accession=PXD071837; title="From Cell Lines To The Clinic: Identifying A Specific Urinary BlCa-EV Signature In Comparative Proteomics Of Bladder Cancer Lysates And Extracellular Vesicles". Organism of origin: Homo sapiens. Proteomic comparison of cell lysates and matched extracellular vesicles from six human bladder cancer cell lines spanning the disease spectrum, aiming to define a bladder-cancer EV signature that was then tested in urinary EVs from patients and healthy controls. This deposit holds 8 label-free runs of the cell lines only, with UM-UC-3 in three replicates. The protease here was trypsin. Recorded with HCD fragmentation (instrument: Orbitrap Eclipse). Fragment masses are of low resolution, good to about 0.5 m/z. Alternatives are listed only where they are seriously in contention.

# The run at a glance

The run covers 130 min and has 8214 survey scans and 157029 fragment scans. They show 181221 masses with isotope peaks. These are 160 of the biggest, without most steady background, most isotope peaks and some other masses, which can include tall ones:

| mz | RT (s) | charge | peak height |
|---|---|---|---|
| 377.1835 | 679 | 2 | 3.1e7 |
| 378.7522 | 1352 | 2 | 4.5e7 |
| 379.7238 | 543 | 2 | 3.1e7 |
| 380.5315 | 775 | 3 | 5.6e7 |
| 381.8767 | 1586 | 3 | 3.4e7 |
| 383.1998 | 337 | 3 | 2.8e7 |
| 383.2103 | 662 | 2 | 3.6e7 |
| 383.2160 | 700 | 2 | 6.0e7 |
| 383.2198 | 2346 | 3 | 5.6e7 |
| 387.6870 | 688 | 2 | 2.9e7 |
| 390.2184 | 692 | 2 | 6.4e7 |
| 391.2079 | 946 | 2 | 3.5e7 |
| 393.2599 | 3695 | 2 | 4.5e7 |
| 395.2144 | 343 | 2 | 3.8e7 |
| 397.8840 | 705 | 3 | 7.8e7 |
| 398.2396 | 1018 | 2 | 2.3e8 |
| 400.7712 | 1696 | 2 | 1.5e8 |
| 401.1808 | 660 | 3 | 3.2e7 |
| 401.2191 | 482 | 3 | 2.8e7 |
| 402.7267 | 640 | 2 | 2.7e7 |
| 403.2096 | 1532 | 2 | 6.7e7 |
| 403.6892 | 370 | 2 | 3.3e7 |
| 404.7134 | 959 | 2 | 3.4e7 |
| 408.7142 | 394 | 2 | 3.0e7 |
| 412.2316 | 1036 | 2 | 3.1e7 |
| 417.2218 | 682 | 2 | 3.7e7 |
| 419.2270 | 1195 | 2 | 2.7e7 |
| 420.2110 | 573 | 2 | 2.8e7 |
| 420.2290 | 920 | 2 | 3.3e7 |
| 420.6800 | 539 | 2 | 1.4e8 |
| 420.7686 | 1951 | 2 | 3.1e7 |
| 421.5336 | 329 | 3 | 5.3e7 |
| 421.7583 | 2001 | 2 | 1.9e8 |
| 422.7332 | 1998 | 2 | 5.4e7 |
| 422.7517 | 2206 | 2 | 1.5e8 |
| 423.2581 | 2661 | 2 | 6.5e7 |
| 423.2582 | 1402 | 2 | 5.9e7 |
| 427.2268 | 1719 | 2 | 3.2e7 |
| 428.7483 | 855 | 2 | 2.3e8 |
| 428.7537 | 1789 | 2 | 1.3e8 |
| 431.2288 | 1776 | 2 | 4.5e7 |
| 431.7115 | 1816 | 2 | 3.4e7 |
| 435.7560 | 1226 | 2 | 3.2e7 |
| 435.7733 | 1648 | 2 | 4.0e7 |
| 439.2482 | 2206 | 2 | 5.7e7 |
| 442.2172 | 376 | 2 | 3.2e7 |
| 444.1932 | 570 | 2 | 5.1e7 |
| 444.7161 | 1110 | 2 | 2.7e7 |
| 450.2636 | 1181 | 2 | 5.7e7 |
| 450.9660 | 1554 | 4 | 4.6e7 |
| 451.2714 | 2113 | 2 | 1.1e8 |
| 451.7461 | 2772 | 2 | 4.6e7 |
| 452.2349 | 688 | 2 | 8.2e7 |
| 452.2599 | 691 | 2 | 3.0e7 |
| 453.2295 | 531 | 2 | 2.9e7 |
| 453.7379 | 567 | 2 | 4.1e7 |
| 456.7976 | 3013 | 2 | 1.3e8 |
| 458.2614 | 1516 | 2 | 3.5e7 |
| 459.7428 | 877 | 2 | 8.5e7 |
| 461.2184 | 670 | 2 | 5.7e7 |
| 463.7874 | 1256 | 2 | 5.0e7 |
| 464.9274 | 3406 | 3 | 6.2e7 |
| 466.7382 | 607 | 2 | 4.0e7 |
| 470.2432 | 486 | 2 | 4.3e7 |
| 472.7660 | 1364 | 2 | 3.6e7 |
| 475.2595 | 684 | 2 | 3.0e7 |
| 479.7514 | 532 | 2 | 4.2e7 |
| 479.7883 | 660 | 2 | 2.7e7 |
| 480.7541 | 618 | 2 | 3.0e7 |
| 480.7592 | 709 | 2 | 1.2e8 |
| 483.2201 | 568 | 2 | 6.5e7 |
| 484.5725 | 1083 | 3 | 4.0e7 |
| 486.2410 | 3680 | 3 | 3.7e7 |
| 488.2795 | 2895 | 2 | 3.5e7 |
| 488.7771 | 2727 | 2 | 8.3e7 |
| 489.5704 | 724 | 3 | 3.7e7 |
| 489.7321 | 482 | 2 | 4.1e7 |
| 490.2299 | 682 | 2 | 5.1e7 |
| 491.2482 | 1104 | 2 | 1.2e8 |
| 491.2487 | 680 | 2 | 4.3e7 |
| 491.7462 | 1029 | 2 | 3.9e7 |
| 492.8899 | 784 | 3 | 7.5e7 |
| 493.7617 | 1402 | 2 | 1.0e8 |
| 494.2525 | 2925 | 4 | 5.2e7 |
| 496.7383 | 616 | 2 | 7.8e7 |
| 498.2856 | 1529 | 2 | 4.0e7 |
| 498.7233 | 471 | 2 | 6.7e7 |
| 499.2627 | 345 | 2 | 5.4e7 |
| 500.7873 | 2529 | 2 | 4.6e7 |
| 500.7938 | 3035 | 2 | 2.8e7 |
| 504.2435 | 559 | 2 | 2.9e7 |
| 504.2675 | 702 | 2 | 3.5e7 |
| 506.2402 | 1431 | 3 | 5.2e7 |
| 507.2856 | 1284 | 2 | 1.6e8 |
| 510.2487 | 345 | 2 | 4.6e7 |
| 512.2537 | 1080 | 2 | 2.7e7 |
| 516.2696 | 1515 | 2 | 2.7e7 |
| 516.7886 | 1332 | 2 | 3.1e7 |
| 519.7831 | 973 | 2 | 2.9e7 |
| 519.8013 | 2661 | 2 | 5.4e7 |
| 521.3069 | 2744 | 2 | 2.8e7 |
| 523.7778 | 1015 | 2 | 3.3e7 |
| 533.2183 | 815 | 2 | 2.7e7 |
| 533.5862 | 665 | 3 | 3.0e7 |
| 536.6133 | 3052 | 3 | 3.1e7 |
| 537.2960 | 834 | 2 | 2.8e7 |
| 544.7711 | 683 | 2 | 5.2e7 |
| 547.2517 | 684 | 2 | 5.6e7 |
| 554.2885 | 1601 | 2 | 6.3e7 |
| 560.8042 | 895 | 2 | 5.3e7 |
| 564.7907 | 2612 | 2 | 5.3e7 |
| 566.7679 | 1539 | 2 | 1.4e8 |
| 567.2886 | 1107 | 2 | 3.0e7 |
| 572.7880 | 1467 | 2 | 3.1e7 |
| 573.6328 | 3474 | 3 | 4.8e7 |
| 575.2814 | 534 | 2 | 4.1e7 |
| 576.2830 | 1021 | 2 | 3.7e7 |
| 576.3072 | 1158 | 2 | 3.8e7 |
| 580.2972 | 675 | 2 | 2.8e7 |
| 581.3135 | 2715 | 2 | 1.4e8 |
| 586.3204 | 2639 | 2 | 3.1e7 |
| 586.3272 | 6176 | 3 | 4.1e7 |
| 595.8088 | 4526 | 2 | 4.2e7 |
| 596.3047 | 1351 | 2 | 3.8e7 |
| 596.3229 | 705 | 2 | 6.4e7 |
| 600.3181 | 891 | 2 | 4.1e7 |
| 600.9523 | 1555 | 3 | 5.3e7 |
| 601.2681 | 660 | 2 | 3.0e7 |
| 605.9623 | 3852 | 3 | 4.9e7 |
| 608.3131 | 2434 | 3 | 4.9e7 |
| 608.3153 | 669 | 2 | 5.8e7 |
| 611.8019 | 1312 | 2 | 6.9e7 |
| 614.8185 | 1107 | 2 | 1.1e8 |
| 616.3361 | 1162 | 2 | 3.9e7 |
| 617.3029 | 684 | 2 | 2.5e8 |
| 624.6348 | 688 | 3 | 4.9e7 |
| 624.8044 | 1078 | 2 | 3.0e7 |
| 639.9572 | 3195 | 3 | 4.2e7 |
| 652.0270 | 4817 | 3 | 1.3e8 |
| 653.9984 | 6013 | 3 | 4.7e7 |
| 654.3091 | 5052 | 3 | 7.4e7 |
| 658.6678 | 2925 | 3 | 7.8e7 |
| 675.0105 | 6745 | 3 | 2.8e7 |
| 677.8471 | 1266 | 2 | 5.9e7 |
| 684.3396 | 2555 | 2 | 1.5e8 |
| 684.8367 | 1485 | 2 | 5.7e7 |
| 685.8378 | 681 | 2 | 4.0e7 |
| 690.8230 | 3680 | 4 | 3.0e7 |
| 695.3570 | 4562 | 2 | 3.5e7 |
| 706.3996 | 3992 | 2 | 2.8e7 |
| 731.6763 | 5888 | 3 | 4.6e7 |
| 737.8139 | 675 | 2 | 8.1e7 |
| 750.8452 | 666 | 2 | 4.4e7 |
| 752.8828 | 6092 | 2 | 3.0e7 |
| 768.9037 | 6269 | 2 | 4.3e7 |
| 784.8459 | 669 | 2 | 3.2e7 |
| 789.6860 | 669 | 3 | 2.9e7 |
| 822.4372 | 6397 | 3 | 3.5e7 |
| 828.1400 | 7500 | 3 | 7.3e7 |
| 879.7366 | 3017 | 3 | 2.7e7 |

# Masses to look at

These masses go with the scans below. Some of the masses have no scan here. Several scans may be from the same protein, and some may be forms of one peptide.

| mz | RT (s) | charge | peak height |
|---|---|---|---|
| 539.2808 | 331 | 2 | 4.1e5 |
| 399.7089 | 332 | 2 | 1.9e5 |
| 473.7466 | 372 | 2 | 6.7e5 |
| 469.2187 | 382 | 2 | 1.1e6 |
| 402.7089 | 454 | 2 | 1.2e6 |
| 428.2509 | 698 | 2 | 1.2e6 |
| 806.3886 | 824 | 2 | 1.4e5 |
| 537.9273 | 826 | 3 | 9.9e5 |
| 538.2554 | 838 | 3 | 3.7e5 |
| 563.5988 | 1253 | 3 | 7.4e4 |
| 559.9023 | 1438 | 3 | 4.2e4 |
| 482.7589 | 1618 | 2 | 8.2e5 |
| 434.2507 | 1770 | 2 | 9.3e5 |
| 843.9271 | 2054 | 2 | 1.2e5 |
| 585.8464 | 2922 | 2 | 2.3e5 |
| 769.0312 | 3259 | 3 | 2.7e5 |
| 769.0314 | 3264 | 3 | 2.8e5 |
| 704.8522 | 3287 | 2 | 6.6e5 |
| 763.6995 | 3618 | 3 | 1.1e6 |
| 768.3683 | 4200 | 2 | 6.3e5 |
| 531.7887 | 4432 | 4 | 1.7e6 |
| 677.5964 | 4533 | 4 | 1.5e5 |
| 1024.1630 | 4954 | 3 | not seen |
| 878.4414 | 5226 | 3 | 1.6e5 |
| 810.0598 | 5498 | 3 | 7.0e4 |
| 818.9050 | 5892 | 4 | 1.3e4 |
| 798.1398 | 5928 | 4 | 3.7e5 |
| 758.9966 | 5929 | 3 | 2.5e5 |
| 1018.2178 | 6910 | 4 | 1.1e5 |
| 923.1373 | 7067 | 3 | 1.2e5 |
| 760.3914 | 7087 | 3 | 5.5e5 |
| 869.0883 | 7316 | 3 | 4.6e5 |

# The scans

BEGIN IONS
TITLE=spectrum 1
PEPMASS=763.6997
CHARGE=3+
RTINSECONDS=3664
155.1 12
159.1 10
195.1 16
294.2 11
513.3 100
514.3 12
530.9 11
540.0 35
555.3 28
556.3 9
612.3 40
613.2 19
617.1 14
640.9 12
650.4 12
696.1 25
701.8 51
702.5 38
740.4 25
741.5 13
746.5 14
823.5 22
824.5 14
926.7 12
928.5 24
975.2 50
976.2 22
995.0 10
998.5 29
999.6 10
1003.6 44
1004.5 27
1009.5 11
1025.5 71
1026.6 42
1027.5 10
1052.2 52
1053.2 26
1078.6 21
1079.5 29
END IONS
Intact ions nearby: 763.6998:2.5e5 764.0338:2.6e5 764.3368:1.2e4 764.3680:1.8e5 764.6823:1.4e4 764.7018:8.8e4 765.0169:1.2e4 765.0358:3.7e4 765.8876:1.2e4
Putative peptide: GEPGPGGRPGFPGTPGMQGPPGER
Reliability: fairly confident, 90%
Could also be: nothing close
Matched peaks:
555.3 → y(5)
612.3 → y(6) +G
740.4 → y(7) +Q
928.5 → y(9) +GM
1025.5 → y(10) +P
513.3 → y(10)++
640.9 → y(13)++ +PGT
926.7 → y(19)++
975.2 → y(20)++ +P
650.4 → y(20)+++
1003.6 → y(21)++ +G
1052.2 → y(22)++ +P
701.8 → y(22)+++
1009.5 → b(11)
159.1 → a(2)
995.0 → y(21)-NH3++ or y(21)-H2O++
556.3 → y(5) isotope
613.2 → y(6) isotope
741.5 → y(7) isotope
1026.6 → y(10) isotope

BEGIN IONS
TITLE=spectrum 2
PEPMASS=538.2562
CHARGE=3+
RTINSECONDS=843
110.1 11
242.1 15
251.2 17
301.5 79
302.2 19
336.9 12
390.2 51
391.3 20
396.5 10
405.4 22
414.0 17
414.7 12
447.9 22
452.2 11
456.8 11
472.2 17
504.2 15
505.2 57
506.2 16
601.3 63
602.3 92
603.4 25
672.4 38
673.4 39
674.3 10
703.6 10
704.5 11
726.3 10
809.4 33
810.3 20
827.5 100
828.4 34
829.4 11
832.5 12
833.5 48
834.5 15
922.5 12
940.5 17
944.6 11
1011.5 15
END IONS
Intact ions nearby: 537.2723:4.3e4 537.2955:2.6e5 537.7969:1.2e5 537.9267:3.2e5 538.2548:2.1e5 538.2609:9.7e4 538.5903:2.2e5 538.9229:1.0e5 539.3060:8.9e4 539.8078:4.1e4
Putative peptide: SNIHC(cam)NTIAPN(deam)AGSR
Reliability: fairly confident, 95%
Could also be: nothing close
Matched peaks:
390.2 → y(4)
505.2 → y(5) +N(deam)
602.3 → y(6) +P
673.4 → y(7) +A
452.2 → b(4)
726.3 → b(6) +C(cam)N
827.5 → b(7) +T
414.0 → b(7)++
940.5 → b(8) +I
1011.5 → b(9) +A
809.4 → b(7)-H2O
405.4 → b(7)-H2O++
922.5 → b(8)-H2O
110.1 → imm(H)
603.4 → y(6) isotope
674.3 → y(7) isotope
810.3 → b(7)-H2O isotope
828.4 → b(7) isotope

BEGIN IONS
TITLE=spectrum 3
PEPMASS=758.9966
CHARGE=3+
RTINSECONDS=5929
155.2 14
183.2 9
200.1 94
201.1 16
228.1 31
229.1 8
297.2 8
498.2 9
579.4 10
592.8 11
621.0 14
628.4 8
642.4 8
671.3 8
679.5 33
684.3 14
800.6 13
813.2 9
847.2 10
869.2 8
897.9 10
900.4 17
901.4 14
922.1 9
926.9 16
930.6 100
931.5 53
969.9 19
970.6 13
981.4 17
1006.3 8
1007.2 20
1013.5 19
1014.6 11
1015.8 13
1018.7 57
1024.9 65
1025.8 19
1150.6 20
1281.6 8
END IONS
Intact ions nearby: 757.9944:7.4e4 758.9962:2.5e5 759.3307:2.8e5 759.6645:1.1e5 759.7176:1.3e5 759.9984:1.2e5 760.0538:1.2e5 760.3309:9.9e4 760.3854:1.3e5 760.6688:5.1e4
Putative peptide: NISTPYSC(cam)AMHLSEWYC(cam)R
Reliability: confident, 99%
Could also be: nothing close
Matched peaks:
498.2 → y(3) +YC(cam)R
684.3 → y(4) +W
900.4 → y(6) +SE
1013.5 → y(7) +L
1150.6 → y(8) +H
1281.6 → y(9) +M
800.6 → y(12)++ +SC(cam)A
930.6 → y(14)++ +PY
621.0 → y(14)+++
981.4 → y(15)++ +T
1024.9 → y(16)++ +S
228.1 → b(2) +NI
297.2 → b(3)-H2O
679.5 → b(12)-H2O++
200.1 → a(2)
1014.6 → y(7) isotope

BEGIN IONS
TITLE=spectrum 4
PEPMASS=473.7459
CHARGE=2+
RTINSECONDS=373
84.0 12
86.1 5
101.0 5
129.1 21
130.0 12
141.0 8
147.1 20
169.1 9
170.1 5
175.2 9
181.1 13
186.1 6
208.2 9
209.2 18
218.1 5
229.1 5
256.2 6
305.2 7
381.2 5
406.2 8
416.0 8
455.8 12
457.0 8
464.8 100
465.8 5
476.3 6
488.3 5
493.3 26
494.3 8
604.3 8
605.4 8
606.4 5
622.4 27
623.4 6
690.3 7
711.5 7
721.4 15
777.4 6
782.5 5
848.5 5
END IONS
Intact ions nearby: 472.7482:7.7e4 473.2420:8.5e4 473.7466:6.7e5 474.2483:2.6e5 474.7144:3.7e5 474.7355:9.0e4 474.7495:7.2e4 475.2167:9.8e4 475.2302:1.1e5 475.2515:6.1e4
Putative peptide: QPVESTSAK
Reliability: confident, 99%
Could also be: nothing close
Matched peaks:
147.1 → y(1) +K
218.1 → y(2) +A
305.2 → y(3) +S
406.2 → y(4) +T
493.3 → y(5) +S
622.4 → y(6) +E
721.4 → y(7) +V
129.1 → y(1)-H2O
476.3 → y(5)-NH3
604.3 → y(6)-H2O
208.2 → b(2)-H2O
209.2 → b(2)-NH3
782.5 → b(8)-H2O
101.0 → a(1)
464.8 → precursor-H2O++
494.3 → y(5) isotope
623.4 → y(6) isotope

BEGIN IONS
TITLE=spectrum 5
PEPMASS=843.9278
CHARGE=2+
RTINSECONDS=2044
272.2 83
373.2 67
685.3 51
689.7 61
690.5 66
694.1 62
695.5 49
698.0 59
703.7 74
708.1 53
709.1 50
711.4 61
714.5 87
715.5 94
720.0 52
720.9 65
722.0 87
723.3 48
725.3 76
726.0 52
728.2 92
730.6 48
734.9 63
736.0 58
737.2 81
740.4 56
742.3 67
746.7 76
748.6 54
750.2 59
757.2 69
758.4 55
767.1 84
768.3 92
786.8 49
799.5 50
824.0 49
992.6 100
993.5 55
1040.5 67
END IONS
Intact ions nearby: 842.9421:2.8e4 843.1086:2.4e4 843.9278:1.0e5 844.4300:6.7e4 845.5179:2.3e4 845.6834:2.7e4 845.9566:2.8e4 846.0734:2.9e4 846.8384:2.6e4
Putative peptide: GPPGPPGSPGSPGVTGPSGK
Reliability: tentative, 55%
Could also be: other (tentative, 45%)
Matched peaks:
799.5 → y(9)
1040.5 → y(12) +PGS
767.1 → y(18)++

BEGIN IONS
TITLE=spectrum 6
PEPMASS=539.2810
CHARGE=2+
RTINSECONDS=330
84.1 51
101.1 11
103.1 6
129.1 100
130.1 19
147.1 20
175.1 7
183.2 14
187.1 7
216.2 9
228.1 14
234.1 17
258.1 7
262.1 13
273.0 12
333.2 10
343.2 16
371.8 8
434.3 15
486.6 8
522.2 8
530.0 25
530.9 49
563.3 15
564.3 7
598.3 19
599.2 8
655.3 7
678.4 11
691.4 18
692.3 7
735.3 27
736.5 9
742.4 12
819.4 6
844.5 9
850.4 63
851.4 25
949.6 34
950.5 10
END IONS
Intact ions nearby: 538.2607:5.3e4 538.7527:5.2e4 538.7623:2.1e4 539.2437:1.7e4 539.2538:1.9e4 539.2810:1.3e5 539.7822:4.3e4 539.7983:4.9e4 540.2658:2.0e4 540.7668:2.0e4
Putative peptide: KVDGGGTSAASK
Reliability: confident, 99%
Could also be: nothing close
Matched peaks:
147.1 → y(1) +K
234.1 → y(2) +S
678.4 → y(8)
735.3 → y(9) +G
850.4 → y(10) +D
949.6 → y(11) +V
228.1 → b(2) +KV
343.2 → b(3) +D
844.5 → b(10)
129.1 → y(1)-H2O
216.2 → y(2)-H2O
598.3 → b(7)-NH3
101.1 → a(1)
599.2 → b(7)-NH3 isotope
736.5 → y(9) isotope
851.4 → y(10) isotope
950.5 → y(11) isotope

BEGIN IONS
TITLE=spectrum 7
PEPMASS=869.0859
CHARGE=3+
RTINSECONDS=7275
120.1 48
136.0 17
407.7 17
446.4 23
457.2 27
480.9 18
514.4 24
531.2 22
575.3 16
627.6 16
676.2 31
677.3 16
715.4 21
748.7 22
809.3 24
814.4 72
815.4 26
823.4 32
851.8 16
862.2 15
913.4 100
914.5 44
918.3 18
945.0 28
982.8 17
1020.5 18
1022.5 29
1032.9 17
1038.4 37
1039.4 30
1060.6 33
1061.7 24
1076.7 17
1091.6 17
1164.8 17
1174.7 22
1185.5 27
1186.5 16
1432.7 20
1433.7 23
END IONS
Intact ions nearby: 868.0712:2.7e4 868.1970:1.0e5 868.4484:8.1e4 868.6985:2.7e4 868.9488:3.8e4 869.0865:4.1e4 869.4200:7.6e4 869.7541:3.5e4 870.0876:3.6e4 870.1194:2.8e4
Putative peptide: GRSDADLVVFLSC(cam)FSQFTEQGNK
Reliability: confident, 99%
Could also be: nothing close
Matched peaks:
446.4 → y(4)
575.3 → y(5) +E
676.2 → y(6) +T
823.4 → y(7) +F
1038.4 → y(9) +SQ
1185.5 → y(10) +F
1432.7 → y(12) +SC(cam)
715.4 → b(7)
814.4 → b(8) +V
407.7 → b(8)++
913.4 → b(9) +V
457.2 → b(9)++
1060.6 → b(10) +F
531.2 → b(10)++
1020.5 → y(9)-H2O
120.1 → imm(F)
677.3 → y(6) isotope
815.4 → b(8) isotope
914.5 → b(9) isotope
1039.4 → y(9) isotope
1061.7 → b(10) isotope
1186.5 → y(10) isotope

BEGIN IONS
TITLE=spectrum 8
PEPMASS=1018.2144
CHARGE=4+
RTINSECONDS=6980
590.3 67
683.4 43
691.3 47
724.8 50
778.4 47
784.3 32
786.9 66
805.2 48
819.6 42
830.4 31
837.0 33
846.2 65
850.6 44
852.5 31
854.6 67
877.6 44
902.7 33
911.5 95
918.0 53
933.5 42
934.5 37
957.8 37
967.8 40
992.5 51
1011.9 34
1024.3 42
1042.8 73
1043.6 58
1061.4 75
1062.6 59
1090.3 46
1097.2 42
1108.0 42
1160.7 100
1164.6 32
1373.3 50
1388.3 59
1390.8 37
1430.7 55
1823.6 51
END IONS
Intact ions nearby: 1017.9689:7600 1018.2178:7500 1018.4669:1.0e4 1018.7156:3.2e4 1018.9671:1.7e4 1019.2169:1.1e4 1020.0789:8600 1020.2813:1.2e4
Putative peptide: MEENHHSTAEELQATLQELSDQQQMVQELTAENEK via the M+1 peak
Reliability: doubtful, 20%
Could also be: MEEN(deam)HHSTAEELQATLQELSDQQQMVQELTAENEK (doubtful, 15%); MEENHHSTAEELQATLQ(deam)ELSDQQQMVQELTAENEK (doubtful, 5%); MEENHHSTAEELQATLQELSDQQ(deam)QMVQELTAENEK (doubtful, 5%); other (tentative, 55%)
Matched peaks, assuming the first:
590.3 → y(5)
691.3 → y(6) +T
933.5 → y(8) +EL
1061.4 → y(9) +Q
1160.7 → y(10) +V
778.4 → b(6)
911.5 → b(16)++
1062.6 → y(9) isotope

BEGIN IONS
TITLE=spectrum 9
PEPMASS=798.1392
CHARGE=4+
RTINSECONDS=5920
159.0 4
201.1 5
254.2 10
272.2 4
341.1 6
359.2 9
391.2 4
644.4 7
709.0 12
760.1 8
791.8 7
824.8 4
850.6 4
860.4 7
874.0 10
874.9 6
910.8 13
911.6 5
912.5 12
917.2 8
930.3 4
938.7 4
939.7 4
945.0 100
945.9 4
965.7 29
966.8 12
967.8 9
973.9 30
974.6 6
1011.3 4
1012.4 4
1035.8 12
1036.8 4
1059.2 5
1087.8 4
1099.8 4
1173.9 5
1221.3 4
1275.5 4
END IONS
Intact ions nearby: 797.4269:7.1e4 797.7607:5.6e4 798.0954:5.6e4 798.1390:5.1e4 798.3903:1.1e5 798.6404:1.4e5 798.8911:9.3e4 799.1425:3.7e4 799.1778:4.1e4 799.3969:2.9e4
Putative peptide: ASLSPDASDFEHITAETPSRPLSSTSNPFK
Reliability: confident, 99%
Could also be: nothing close
Matched peaks:
391.2 → y(3) +PFK
760.1 → y(14)++
824.8 → y(15)++ +E
910.8 → y(17)++ +TA
1035.8 → y(19)++ +HI
1173.9 → y(21)++ +FE
874.0 → y(24)+++ +ASD
912.5 → y(25)+++ +D
973.9 → y(27)+++ +SP
1011.3 → y(28)+++ +L
159.0 → b(2) +AS
272.2 → b(3) +L
359.2 → b(4) +S
254.2 → b(3)-H2O
341.1 → b(4)-H2O

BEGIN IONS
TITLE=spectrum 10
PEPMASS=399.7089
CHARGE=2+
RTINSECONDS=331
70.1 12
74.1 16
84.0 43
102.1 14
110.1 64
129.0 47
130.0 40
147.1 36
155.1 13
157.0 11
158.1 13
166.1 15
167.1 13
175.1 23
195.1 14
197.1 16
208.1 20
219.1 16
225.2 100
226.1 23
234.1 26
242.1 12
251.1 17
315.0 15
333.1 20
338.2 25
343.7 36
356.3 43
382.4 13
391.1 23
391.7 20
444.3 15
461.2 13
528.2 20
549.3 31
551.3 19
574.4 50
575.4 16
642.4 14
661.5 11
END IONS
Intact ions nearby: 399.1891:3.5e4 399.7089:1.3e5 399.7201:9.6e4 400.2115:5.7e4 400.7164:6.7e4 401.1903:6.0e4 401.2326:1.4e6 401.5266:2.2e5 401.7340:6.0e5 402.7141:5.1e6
Putative peptide: SHLQGEK
Reliability: confident, 99%
Could also be: nothing close
Matched peaks:
147.1 → y(1) +K
333.1 → y(3) +GE
461.2 → y(4) +Q
574.4 → y(5) +L
356.3 → y(6)++ +H
225.2 → b(2) +SH
338.2 → b(3) +L
129.0 → y(1)-H2O
197.1 → a(2)
110.1 → imm(H)
575.4 → y(5) isotope

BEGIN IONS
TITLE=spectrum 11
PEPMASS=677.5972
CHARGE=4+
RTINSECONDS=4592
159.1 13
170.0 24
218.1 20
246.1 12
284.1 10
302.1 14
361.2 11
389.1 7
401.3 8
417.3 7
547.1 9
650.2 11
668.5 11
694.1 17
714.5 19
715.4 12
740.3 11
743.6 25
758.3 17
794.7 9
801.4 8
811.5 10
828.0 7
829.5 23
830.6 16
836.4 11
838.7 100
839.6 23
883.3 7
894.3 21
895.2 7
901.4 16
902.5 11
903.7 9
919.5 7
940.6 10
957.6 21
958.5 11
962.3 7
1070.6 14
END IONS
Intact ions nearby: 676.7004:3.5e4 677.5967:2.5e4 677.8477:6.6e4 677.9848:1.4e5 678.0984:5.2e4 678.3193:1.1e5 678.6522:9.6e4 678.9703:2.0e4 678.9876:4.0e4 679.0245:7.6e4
Putative peptide: TPQTVAGYTIPPGHQVC(cam)VSPTVNQR
Reliability: fairly confident, 90%
Could also be: nothing close
Matched peaks:
417.3 → y(3) +NQR
714.5 → y(6) +PTV
401.3 → y(7)++ +S
838.7 → y(15)++
794.7 → y(22)+++
919.5 → b(9)
883.3 → y(8)-NH3
829.5 → y(15)-H2O++
901.4 → b(9)-H2O

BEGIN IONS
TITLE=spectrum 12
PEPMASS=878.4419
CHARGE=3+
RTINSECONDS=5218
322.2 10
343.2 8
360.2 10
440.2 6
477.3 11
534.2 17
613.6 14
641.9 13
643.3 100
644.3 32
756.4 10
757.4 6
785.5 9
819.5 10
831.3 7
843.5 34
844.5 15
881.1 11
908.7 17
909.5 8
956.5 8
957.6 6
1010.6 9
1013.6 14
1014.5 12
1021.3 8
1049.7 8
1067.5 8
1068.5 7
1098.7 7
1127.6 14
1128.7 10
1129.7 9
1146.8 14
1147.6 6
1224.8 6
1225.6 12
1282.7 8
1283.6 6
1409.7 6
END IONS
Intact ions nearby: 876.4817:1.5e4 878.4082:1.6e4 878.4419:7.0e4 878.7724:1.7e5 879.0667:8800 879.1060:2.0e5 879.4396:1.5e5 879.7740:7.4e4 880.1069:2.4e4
Putative peptide: GDIGPPGPQGPPGPQGPNGLSIPGEQGR
Reliability: fairly confident, 90%
Could also be: nothing close
Matched peaks:
360.2 → y(3) +QGR
643.3 → y(6) +PGE
322.2 → y(6)++
756.4 → y(7) +I
843.5 → y(8) +S
1013.6 → y(10) +GL
343.2 → b(4)
440.2 → b(5) +P
819.5 → b(9)
956.5 → y(9) or b(11)-NH3
1127.6 → y(11) or b(13)
644.3 → y(6) isotope
844.5 → y(8) isotope

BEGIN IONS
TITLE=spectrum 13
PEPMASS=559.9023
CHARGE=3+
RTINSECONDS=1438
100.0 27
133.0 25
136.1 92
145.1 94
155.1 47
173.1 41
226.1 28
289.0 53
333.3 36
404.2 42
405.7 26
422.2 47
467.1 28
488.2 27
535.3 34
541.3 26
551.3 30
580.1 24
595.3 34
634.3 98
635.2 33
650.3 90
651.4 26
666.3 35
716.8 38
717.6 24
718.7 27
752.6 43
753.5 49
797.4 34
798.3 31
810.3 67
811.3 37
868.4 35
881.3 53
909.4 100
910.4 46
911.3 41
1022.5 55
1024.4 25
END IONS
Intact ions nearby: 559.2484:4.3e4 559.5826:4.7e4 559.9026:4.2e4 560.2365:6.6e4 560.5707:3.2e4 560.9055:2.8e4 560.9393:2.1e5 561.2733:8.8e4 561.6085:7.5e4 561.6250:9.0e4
Putative peptide: KTESGMYAC(cam)DLC(cam)DK
Reliability: fairly confident, 90%
Could also be: nothing close
Matched peaks:
422.2 → y(3) +C(cam)DK
535.3 → y(4) +L
650.3 → y(5) +D
810.3 → y(6) +C(cam)
405.7 → y(6)++
881.3 → y(7) +A
634.3 → b(6)
797.4 → b(7) +Y
868.4 → b(8) +A
136.1 → imm(Y)
635.2 → b(6) isotope
651.4 → y(5) isotope
811.3 → y(6) isotope

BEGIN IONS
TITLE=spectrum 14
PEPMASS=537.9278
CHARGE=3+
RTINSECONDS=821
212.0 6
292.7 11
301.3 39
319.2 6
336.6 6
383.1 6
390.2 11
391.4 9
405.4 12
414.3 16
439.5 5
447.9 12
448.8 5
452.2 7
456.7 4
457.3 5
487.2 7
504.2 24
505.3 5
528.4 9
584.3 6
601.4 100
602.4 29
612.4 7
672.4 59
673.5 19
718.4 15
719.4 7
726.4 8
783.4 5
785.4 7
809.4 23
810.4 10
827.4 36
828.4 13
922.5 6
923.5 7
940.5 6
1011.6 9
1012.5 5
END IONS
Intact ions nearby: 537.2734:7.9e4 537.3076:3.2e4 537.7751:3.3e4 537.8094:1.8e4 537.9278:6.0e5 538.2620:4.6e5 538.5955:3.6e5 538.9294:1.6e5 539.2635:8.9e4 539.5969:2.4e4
Against scan 2, the neutral mass is about 0.99 Da lighter. Shared peaks include scan 2's b(4), b(6), b(7), b(7)++, b(8), b(9) and y(4).
Putative peptide: SNIHC(cam)NTIAPNAGSR
Reliability: confident, 99%
Could also be: nothing close
Matched peaks:
319.2 → y(3) +GSR
390.2 → y(4) +A
504.2 → y(5) +N
601.4 → y(6) +P
301.3 → y(6)++
672.4 → y(7) +A
336.6 → y(7)++
785.4 → y(8) +I
452.2 → b(4)
726.4 → b(6) +C(cam)N
827.4 → b(7) +T
414.3 → b(7)++
940.5 → b(8) +I
1011.6 → b(9) +A
487.2 → y(5)-NH3
809.4 → b(7)-H2O
405.4 → b(7)-H2O++
922.5 → b(8)-H2O
923.5 → b(8)-NH3
505.3 → y(5) isotope
602.4 → y(6) isotope
673.5 → y(7) isotope
810.4 → b(7)-H2O isotope
828.4 → b(7) isotope
1012.5 → b(9) isotope

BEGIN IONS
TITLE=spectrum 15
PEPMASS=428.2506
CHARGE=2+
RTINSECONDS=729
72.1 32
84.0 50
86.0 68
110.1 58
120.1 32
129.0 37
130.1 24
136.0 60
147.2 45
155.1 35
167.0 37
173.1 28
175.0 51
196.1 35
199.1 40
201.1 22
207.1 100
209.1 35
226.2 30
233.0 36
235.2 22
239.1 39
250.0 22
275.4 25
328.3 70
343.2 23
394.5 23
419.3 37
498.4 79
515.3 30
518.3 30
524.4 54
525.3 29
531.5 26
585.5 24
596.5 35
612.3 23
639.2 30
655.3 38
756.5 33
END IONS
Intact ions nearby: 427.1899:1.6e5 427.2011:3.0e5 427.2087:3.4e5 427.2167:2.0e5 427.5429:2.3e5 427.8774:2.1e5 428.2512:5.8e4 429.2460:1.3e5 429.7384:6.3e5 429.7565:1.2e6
Putative peptide: KPEPEKK
Reliability: tentative, 55%
Could also be: VTHVMIR (doubtful, 20%); other (doubtful, 25%)
Another sequence also explains some of the peaks.
Matched peaks, assuming the first:
147.2 → y(1) +K
275.4 → y(2) +K
226.2 → b(2) +KP
129.0 → y(1)-H2O
612.3 → y(5)-H2O
209.1 → b(2)-NH3
419.3 → precursor-H2O++

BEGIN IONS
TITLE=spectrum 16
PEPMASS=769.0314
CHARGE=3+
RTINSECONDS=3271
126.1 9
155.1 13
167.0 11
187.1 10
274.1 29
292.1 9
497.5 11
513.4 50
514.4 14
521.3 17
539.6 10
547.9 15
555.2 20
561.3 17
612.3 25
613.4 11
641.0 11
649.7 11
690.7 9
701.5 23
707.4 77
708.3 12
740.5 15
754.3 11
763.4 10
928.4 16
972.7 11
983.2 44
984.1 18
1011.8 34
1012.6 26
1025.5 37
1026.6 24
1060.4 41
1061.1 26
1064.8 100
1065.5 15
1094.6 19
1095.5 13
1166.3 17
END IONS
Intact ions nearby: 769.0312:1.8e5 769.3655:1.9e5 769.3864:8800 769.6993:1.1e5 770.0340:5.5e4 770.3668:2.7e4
Putative peptide: GEPGPGGRP(ox)GFPGTPGMQGPPGER
Reliability: tentative, 45%
Could also be: GEPGPGGRPGFP(ox)GTPGMQGPPGER (doubtful, 35%); GEPGP(ox)GGRPGFPGTPGMQGPPGER (doubtful, 15%)
These differ only in where the modification sits.
Matched peaks, assuming the first:
555.2 → y(5)
612.3 → y(6) +G
740.5 → y(7) +Q
928.4 → y(9) +GM
983.2 → y(20)++
1011.8 → y(21)++ +G
1060.4 → y(22)++ +P
707.4 → y(22)+++
187.1 → b(2) +GE
513.4 → b(11)++ or y(10)++
641.0 → y(13)++ or b(14)++
1025.5 → y(10) or b(11)
763.4 → precursor-H2O+++
613.4 → y(6) isotope

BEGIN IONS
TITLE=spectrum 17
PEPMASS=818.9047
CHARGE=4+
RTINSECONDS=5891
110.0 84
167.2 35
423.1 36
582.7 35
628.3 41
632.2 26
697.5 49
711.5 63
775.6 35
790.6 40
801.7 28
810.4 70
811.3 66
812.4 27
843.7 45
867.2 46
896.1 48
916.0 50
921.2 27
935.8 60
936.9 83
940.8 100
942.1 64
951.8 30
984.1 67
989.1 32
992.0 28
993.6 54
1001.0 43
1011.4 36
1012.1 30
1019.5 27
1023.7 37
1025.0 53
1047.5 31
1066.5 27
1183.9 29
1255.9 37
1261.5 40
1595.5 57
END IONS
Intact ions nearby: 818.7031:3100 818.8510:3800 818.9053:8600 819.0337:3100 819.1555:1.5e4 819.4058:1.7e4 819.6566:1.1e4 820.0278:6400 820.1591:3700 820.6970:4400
Putative peptide: VSRPEAAVPGYQHPSEAMNAHTPQFFIYK
Reliability: fairly confident, 90%
Could also be: nothing close
Matched peaks:
423.1 → y(3) +IYK
940.8 → y(16)++
1183.9 → y(20)++
711.5 → b(7)
810.4 → b(8) +V
628.3 → b(12)++
1011.4 → b(19)++
1047.5 → b(20)++ +A
110.0 → imm(H)

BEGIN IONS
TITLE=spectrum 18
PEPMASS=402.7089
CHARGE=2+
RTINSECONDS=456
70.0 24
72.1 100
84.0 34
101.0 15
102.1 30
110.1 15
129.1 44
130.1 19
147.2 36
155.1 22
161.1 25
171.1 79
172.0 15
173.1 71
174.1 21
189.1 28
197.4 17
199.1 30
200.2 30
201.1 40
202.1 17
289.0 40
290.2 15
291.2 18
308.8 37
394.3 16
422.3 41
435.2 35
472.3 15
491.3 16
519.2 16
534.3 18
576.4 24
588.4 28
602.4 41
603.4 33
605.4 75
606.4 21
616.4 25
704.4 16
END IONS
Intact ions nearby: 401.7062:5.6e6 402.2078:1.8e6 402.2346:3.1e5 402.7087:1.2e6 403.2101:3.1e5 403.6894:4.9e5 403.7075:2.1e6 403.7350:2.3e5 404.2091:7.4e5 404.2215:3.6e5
Putative peptide: AEDSIAAK
Reliability: fairly confident, 85%
Could also be: TDPSGLSK (doubtful, 10%)
Another sequence also explains some of the peaks.
Matched peaks, assuming the first:
147.2 → y(1) +K
289.0 → y(3) +AA
201.1 → b(2) +AE
129.1 → y(1)-H2O
200.2 → y(2)-H2O
472.3 → y(5)-NH3
173.1 → a(2)

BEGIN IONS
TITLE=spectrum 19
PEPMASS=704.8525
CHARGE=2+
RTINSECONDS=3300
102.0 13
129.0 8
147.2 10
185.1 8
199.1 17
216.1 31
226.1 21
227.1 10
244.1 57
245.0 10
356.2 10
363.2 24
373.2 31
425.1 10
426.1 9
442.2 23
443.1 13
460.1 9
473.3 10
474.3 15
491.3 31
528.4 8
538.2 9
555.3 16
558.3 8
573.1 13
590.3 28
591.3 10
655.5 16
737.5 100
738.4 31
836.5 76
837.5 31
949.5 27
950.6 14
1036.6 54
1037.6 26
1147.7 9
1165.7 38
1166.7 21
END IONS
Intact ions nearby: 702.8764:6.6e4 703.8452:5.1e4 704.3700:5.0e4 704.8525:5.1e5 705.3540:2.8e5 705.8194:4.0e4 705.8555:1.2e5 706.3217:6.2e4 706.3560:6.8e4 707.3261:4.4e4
Putative peptide: NEESLVFVQTDK
Reliability: fairly confident, 90%
Could also be: nothing close
Matched peaks:
147.2 → y(1) +K
363.2 → y(3) +TD
491.3 → y(4) +Q
590.3 → y(5) +V
737.5 → y(6) +F
836.5 → y(7) +V
949.5 → y(8) +L
1036.6 → y(9) +S
1165.7 → y(10) +E
244.1 → b(2) +NE
373.2 → b(3) +E
460.1 → b(4) +S
1147.7 → b(10)
473.3 → y(4)-H2O
474.3 → y(4)-NH3
226.1 → b(2)-H2O
356.2 → b(3)-NH3
442.2 → b(4)-H2O
555.3 → b(5)-H2O
216.1 → a(2)
591.3 → y(5) isotope
738.4 → y(6) isotope
837.5 → y(7) isotope
950.6 → y(8) isotope
1037.6 → y(9) isotope
1166.7 → y(10) isotope

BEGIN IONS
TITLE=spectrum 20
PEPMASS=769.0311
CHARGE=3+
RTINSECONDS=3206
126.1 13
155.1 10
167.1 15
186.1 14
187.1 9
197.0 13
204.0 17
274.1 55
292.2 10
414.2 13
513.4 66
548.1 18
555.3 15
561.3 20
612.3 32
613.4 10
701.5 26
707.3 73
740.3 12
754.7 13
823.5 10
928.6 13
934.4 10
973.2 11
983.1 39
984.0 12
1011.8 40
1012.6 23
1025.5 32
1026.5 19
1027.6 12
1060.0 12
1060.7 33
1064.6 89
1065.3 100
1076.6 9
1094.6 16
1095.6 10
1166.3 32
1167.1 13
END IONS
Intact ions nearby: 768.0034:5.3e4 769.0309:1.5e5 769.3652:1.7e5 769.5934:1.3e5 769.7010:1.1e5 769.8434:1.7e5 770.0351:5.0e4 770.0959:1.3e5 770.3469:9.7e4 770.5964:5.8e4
Putative peptide: GEPGPGGRP(ox)GFPGTPGMQGPPGER
Reliability: doubtful, 15%
Could also be: GEPGPGGRPGFP(ox)GTPGMQGPPGER (doubtful, 15%); GEPGP(ox)GGRPGFPGTPGMQGPPGER (doubtful, 5%); other (leaning, 65%)
These differ only in where the modification sits.
Matched peaks, assuming the first:
555.3 → y(5)
612.3 → y(6) +G
740.3 → y(7) +Q
928.6 → y(9) +GM
934.4 → y(19)++
983.1 → y(20)++ +P
1011.8 → y(21)++ +G
1060.0 → y(22)++ +P
707.3 → y(22)+++
973.2 → b(21)++
513.4 → b(11)++ or y(10)++
1025.5 → y(10) or b(11)
613.4 → y(6) isotope

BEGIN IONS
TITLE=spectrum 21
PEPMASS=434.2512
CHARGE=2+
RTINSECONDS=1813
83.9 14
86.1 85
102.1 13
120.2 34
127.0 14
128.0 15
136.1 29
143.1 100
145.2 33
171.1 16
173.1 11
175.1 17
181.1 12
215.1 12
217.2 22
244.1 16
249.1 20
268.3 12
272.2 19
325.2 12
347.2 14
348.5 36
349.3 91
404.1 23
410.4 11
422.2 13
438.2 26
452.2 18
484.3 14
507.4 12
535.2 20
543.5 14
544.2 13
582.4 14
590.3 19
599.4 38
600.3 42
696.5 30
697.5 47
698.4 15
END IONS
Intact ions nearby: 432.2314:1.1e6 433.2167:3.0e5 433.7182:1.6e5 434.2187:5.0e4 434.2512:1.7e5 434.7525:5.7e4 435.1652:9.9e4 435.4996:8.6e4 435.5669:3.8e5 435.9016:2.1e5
Putative peptide: GLPGLPGEK
Reliability: fairly confident, 95%
Could also be: nothing close
Matched peaks:
543.5 → y(5)
272.2 → y(5)++
600.3 → y(6) +G
697.5 → y(7) +P
349.3 → y(7)++
171.1 → b(2) +GL
268.3 → b(3) +P
325.2 → b(4) +G
438.2 → b(5) +L
535.2 → b(6) +P
582.4 → y(6)-H2O
143.1 → a(2)
86.1 → imm(L/I)
698.4 → y(7) isotope

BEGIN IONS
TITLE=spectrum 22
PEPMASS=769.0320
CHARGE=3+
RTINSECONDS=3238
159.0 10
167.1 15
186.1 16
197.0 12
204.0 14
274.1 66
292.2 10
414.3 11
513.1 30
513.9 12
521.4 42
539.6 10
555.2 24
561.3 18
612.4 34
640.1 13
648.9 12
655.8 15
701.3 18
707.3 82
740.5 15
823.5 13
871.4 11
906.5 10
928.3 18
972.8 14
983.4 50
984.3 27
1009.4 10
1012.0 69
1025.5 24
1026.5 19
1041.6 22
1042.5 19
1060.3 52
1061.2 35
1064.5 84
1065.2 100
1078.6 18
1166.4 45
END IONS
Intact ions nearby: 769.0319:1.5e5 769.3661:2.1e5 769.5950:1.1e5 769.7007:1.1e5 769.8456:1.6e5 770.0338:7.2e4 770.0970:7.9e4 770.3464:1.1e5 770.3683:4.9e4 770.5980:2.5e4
Putative peptide: GEPGPGGRPGFPGTPGM(ox)QGPPGER
Reliability: tentative, 45%
Could also be: GEPGPGGRPGFP(ox)GTPGMQGPPGER (doubtful, 20%); GEPGPGGRPGFPGTP(ox)GMQGPPGER (doubtful, 20%); other (doubtful, 15%)
These differ only in where the modification sits.
Matched peaks, assuming the first:
555.2 → y(5)
612.4 → y(6) +G
740.5 → y(7) +Q
1041.6 → y(10) +PGM(ox)
521.4 → y(10)++
648.9 → y(13)++ +PGT
983.4 → y(20)++
655.8 → y(20)+++
1060.3 → y(22)++ +PG
707.3 → y(22)+++
1009.4 → b(11)
640.1 → y(13)-H2O++
159.0 → a(2)

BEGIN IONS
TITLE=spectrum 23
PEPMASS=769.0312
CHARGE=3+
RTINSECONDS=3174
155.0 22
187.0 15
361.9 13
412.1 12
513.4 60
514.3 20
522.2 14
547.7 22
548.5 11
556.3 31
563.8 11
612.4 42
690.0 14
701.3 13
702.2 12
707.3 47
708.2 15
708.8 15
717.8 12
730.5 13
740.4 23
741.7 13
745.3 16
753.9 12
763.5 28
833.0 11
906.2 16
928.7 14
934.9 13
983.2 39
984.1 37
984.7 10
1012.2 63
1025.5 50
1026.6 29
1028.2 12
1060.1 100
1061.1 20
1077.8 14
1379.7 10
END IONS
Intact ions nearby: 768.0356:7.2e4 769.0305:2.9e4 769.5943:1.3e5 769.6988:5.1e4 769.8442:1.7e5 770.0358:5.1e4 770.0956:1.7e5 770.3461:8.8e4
Putative peptide: GEPGPGGRP(ox)GFPGTPGMQGPPGER
Reliability: doubtful, 20%
Could also be: GEPGPGGRPGFP(ox)GTPGMQGPPGER (doubtful, 20%); other (tentative, 60%)
These differ only in where the modification sits.
Matched peaks, assuming the first:
612.4 → y(6)
740.4 → y(7) +Q
928.7 → y(9) +GM
563.8 → y(11)++ +TP
906.2 → y(18)++
934.9 → y(19)++ +G
983.2 → y(20)++ +P
1060.1 → y(22)++ +PG
707.3 → y(22)+++
187.0 → b(2) +GE
717.8 → b(16)++
513.4 → b(11)++ or y(10)++
1025.5 → y(10) or b(11)

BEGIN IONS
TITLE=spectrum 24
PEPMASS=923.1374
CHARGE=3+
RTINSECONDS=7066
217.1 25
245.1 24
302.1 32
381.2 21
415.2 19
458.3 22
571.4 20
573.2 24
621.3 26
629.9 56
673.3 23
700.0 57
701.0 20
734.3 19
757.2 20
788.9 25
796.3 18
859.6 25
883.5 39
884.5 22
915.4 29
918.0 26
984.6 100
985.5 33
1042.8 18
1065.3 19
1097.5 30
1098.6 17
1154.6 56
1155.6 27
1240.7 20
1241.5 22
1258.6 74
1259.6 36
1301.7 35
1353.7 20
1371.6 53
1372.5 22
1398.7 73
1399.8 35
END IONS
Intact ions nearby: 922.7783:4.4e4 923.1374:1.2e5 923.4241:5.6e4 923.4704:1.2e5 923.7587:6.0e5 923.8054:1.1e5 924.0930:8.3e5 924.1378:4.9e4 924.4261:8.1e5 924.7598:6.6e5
Putative peptide: DPVPYIC(cam)AEPLPSNILEWHYVVR
Reliability: tentative, 60%
Could also be: other (tentative, 40%)
Matched peaks:
673.3 → y(5)
859.6 → y(6) +W
757.2 → y(12)++
381.2 → a(4)

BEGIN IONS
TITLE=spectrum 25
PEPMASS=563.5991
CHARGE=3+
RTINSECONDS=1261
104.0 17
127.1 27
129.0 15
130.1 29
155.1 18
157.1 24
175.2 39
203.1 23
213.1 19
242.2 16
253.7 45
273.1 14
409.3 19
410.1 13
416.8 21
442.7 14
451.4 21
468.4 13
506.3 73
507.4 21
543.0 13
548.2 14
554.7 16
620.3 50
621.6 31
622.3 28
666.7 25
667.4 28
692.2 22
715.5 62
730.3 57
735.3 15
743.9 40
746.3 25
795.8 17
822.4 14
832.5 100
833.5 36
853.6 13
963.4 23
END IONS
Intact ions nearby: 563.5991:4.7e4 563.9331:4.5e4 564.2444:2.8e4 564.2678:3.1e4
Putative peptide: TTGPPSGQMPDNPPHR
Reliability: confident, 99%
Could also be: nothing close
Matched peaks:
175.2 → y(1) +R
409.3 → y(3) +PH
506.3 → y(4) +P
253.7 → y(4)++
620.3 → y(5) +N
735.3 → y(6) +D
832.5 → y(7) +P
416.8 → y(7)++
963.4 → y(8) +M
666.7 → y(12)++
715.5 → y(13)++ +P
743.9 → y(14)++ +G
203.1 → b(2) +TT
242.2 → b(3)-H2O
104.0 → imm(M)
507.4 → y(4) isotope
833.5 → y(7) isotope

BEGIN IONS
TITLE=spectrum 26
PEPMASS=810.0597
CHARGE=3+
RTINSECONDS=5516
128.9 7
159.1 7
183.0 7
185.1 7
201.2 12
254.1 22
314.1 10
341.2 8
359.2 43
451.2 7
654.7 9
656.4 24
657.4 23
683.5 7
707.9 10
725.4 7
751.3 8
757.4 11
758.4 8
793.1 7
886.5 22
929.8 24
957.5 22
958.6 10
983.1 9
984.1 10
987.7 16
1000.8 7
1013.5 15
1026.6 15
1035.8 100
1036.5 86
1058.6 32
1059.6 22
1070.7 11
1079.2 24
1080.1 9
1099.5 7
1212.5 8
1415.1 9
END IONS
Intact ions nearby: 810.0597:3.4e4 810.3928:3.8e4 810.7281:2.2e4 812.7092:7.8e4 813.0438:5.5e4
Compared with scan 9, the neutral mass is about 761.37 Da lighter. The peaks in common include that scan's b(2) and b(4). Moved by the same mass, divided by the ion's charge: scan 9's y(19)++ to 654.7 (y(12)++ here), y(21)++ to 793.1 (y(14)++ here).
Putative peptide: ASLSPDASDFEHITAETPSRPLS
Reliability: confident, 99%
Could also be: nothing close
Matched peaks:
656.4 → y(6)
757.4 → y(7) +T
886.5 → y(8) +E
957.5 → y(9) +A
1058.6 → y(10) +T
654.7 → y(12)++ +HI
793.1 → y(14)++ +FE
929.8 → y(17)++ +ASD
1035.8 → y(19)++ +PD
1079.2 → y(20)++ +S
159.1 → b(2) +AS
359.2 → b(4) +LS
201.2 → y(2)-H2O
1026.6 → y(19)-H2O++
254.1 → b(3)-H2O
341.2 → b(4)-H2O
958.6 → y(9) isotope
1059.6 → y(10) isotope

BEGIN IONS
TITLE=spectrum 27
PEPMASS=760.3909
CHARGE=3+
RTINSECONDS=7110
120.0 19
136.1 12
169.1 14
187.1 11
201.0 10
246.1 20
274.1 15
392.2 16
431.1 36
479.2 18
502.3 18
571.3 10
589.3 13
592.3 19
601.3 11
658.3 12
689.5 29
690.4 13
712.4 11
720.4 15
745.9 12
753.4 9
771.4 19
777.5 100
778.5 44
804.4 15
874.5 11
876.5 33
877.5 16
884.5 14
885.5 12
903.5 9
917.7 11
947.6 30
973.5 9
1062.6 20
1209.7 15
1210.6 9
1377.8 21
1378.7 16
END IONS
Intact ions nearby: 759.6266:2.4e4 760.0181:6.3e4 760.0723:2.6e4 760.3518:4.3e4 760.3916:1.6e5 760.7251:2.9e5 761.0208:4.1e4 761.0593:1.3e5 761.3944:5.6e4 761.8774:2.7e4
Putative peptide: SWTDVSLLPAFDAVGQLSSGTK
Reliability: confident, 99%
Could also be: nothing close
Matched peaks:
392.2 → y(4)
479.2 → y(5) +S
592.3 → y(6) +L
720.4 → y(7) +Q
777.5 → y(8) +G
876.5 → y(9) +V
947.6 → y(10) +A
1062.6 → y(11) +D
1209.7 → y(12) +F
1377.8 → y(14) +PA
689.5 → y(14)++
745.9 → y(15)++ +L
274.1 → b(2) +SW
589.3 → b(5) +TDV
571.3 → b(5)-H2O
658.3 → b(6)-H2O
884.5 → b(8)-H2O
246.1 → a(2)
771.4 → b(7)-H2O or b(15)-H2O++
120.0 → imm(F)
778.5 → y(8) isotope
877.5 → y(9) isotope
1210.6 → y(12) isotope
1378.7 → y(14) isotope

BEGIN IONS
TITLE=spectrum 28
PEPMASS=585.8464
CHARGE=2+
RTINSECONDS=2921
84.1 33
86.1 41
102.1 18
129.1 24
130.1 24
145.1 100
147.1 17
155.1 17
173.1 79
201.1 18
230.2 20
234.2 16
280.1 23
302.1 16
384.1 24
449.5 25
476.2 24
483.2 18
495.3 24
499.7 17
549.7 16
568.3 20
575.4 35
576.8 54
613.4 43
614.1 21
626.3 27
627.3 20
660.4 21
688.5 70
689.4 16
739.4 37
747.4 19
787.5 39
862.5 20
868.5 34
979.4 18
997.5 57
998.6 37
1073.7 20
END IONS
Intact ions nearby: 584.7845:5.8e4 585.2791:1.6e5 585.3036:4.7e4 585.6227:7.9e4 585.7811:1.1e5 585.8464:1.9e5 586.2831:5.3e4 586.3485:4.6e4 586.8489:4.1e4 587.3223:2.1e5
Putative peptide: PGTQVIVLSTR
Reliability: confident, 99%
Could also be: nothing close
Matched peaks:
476.2 → y(4)
575.4 → y(5) +V
688.5 → y(6) +I
787.5 → y(7) +V
1073.7 → y(10) +GTQ
155.1 → b(2) +PG
384.1 → b(4) +TQ
483.2 → b(5) +V
449.5 → y(8)-H2O++
979.4 → b(10)-NH3
568.3 → a(6)
576.8 → precursor-H2O++
86.1 → imm(L/I)
689.4 → y(6) isotope

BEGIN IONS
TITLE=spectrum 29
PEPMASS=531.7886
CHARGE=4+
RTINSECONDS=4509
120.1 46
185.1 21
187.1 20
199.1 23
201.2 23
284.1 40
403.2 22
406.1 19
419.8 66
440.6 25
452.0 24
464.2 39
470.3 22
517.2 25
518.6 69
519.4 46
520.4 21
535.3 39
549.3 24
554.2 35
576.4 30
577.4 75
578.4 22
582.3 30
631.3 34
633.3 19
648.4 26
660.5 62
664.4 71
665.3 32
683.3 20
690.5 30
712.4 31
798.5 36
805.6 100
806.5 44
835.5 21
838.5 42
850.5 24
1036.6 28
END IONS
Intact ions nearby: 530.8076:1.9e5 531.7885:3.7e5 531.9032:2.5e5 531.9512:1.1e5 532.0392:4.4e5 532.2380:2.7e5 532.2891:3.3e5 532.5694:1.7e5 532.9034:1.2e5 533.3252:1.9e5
Putative peptide: PRPIILDPADPTGNLGHNAR
Reliability: confident, 99%
Could also be: nothing close
Matched peaks:
554.2 → y(5)
838.5 → y(8) +GNL
419.8 → y(8)++
470.3 → y(9)++ +T
1036.6 → y(10) +P
518.6 → y(10)++
576.4 → y(11)++ +D
660.5 → y(13)++ +PA
440.6 → y(13)+++
464.2 → b(4)
577.4 → b(5) +I
690.5 → b(6) +L
805.6 → b(7) +D
403.2 → b(7)++
452.0 → b(8)++ +P
578.4 → b(5) isotope
806.5 → b(7) isotope

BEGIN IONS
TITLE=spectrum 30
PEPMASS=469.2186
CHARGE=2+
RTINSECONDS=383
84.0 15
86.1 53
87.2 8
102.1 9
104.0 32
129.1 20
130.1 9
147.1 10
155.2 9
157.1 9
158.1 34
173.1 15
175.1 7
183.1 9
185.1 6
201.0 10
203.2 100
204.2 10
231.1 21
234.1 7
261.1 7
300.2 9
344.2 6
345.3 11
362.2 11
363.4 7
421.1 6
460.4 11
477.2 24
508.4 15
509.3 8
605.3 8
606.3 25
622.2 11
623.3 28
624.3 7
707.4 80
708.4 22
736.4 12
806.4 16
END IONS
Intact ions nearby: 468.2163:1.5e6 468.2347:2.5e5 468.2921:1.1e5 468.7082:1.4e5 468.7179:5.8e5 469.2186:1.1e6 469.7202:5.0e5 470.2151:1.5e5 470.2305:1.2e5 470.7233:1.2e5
Putative peptide: MVTEDQSK
Reliability: confident, 99%
Could also be: nothing close
Matched peaks:
147.1 → y(1) +K
234.1 → y(2) +S
362.2 → y(3) +Q
477.2 → y(4) +D
606.3 → y(5) +E
707.4 → y(6) +T
806.4 → y(7) +V
231.1 → b(2) +MV
129.1 → y(1)-H2O
344.2 → y(3)-H2O
203.2 → a(2)
345.3 → y(3)-NH3 or y(6)-H2O++
460.4 → precursor-H2O++
708.4 → y(6) isotope

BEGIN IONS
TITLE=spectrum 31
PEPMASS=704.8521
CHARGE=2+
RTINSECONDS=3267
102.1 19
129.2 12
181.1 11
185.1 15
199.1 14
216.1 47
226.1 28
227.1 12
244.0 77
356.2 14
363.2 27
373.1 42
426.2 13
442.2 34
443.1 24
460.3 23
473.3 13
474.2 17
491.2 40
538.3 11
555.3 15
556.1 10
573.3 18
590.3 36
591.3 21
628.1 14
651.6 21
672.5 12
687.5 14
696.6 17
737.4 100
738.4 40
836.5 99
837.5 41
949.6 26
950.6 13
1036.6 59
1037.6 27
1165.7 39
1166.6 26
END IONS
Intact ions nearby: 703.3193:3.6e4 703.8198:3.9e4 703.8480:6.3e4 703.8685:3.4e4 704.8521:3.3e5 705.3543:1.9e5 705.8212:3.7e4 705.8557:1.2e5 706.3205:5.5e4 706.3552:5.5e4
The same precursor as scan 19. Recurring here: scan 19's y(3), y(4), y(5), y(6), y(7), y(8), y(9) and y(10).
Putative peptide: NEESLVFVQTDK
Reliability: fairly confident, 90%
Could also be: nothing close
Matched peaks:
363.2 → y(3) +TDK
491.2 → y(4) +Q
590.3 → y(5) +V
737.4 → y(6) +F
836.5 → y(7) +V
949.6 → y(8) +L
1036.6 → y(9) +S
1165.7 → y(10) +E
244.0 → b(2) +NE
373.1 → b(3) +E
460.3 → b(4) +S
573.3 → b(5) +L
672.5 → b(6) +V
129.2 → y(1)-H2O
473.3 → y(4)-H2O
474.2 → y(4)-NH3
226.1 → b(2)-H2O
356.2 → b(3)-NH3
442.2 → b(4)-H2O
555.3 → b(5)-H2O
216.1 → a(2)
738.4 → y(6) isotope
837.5 → y(7) isotope
950.6 → y(8) isotope
1037.6 → y(9) isotope
1166.6 → y(10) isotope

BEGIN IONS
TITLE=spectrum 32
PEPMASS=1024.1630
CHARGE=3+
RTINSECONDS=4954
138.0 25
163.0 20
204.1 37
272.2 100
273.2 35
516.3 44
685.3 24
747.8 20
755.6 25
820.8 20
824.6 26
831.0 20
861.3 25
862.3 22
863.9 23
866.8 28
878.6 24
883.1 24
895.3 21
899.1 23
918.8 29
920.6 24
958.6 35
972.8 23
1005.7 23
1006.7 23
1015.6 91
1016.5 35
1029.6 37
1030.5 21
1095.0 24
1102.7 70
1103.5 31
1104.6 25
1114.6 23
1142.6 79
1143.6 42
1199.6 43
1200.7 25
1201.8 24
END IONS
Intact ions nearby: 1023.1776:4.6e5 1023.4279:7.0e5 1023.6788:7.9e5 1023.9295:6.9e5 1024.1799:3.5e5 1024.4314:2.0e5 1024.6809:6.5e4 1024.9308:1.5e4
Putative peptide: RTLNAEGTDALGPNVDGTSVSPGDTEPMIR
Reliability: fairly confident, 90%
Could also be: nothing close
Matched peaks:
516.3 → y(4)
861.3 → y(7) +DTE
1015.6 → y(9) +PG
1102.7 → y(10) +S
831.0 → y(16)++
685.3 → b(6)
958.6 → b(9) +GTD
1029.6 → b(10) +A
1142.6 → b(11) +L
1199.6 → b(12) +G
755.6 → b(15)++ +PNV
883.1 → b(18)-H2O++
1114.6 → y(22)++ or a(11)
1016.5 → y(9) isotope
1030.5 → b(10) isotope
1103.5 → y(10) isotope
1143.6 → b(11) isotope
1200.7 → b(12) isotope

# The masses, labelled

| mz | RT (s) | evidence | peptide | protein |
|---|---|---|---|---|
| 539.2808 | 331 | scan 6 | KVDGGGTSAASK | GPR108 |
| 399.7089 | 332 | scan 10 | SHLQGEK | SPECC1 |
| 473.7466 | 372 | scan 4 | QPVESTSAK | ANLN |
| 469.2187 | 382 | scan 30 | MVTEDQSK | MRPL39 |
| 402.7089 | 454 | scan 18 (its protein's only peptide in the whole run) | AEDSIAAK | TOP1MT (rests on one peptide) |
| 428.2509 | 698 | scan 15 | KPEPEKK (uncertain) | TTN, if the peptide is right |
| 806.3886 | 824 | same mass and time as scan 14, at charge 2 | SNIHC(cam)NTIAPNAGSR | HSD17B4 |
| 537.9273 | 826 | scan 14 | SNIHC(cam)NTIAPNAGSR | HSD17B4 |
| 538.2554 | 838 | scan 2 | SNIHC(cam)NTIAPN(deam)AGSR | HSD17B4 |
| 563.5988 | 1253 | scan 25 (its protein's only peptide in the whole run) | TTGPPSGQMPDNPPHR | CYB5D2 (rests on one peptide) |
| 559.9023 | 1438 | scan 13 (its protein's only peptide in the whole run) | KTESGMYAC(cam)DLC(cam)DK | ZEB2 (rests on one peptide) |
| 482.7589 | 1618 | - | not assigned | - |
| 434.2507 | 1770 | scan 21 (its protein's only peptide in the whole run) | GLPGLPGEK | COL5A3 (or a close relative) (rests on one peptide) |
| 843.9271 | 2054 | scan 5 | GPPGPPGSPGSPGVTGPSGK (uncertain) | COL12A1, if the peptide is right |
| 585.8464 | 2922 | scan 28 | PGTQVIVLSTR | SCFD2 |
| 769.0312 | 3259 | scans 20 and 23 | GEPGPGGRP(ox)GFPGTPGMQGPPGER (only a guess) | COL12A1, if the peptide is right |
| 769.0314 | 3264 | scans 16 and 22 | GEPGPGGRP(ox)GFPGTPGMQGPPGER (site uncertain) | COL12A1 |
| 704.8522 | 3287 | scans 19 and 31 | NEESLVFVQTDK | - |
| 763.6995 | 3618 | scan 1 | GEPGPGGRPGFPGTPGMQGPPGER | COL12A1 |
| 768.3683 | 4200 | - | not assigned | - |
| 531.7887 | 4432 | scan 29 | PRPIILDPADPTGNLGHNAR | OAS3 |
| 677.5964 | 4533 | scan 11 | TPQTVAGYTIPPGHQVC(cam)VSPTVNQR | CYP51A1 |
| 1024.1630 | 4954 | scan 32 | RTLNAEGTDALGPNVDGTSVSPGDTEPMIR | SPECC1 |
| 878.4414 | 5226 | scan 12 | GDIGPPGPQGPPGPQGPNGLSIPGEQGR | COL12A1 |
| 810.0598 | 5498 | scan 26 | ASLSPDASDFEHITAETPSRPLS | SPECC1 |
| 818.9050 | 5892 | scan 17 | VSRPEAAVPGYQHPSEAMNAHTPQFFIYK | USP19 |
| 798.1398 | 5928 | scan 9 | ASLSPDASDFEHITAETPSRPLSSTSNPFK | SPECC1 |
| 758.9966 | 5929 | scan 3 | NISTPYSC(cam)AMHLSEWYC(cam)R | MRPL39 |
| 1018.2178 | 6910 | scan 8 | MEENHHSTAEELQATLQELSDQQQMVQELTAENEK via the M+1 peak (only a guess) | SPECC1, if the peptide is right |
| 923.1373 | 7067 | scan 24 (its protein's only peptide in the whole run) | DPVPYIC(cam)AEPLPSNILEWHYVVR (uncertain) | UBE2J2, if the peptide is right (rests on one peptide) |
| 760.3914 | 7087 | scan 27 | SWTDVSLLPAFDAVGQLSSGTK | OAS3 |
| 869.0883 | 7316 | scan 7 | GRSDADLVVFLSC(cam)FSQFTEQGNK | OAS3 |

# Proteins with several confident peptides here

- Scans 1, 12, 16 and 22: 2 peptides of Collagen alpha-1(XII) chain (COL12A1, Q99715). These scans cover residues 2780-2807 and 2957-2980 of its 3063 residues. Scans 5, 20 and 23 may belong here too.
- Scans 3 and 30: 2 peptides of Large ribosomal subunit protein mL39 (MRPL39, Q9NYK5). These scans cover residues 84-101 and 323-330 of its 338 residues.
- Scans 7, 27 and 29: 3 peptides of 2'-5'-oligoadenylate synthase 3 (OAS3, Q9Y6K5). These scans cover residues 539-560, 813-835 and 1034-1053 of its 1087 residues.
- Scans 9, 10, 26 and 32: 4 peptides of Cytospin-B (SPECC1, Q5M775). These scans cover residues 198-227, 322-351 and 556-562 of its 1068 residues. Scan 8 may belong here too.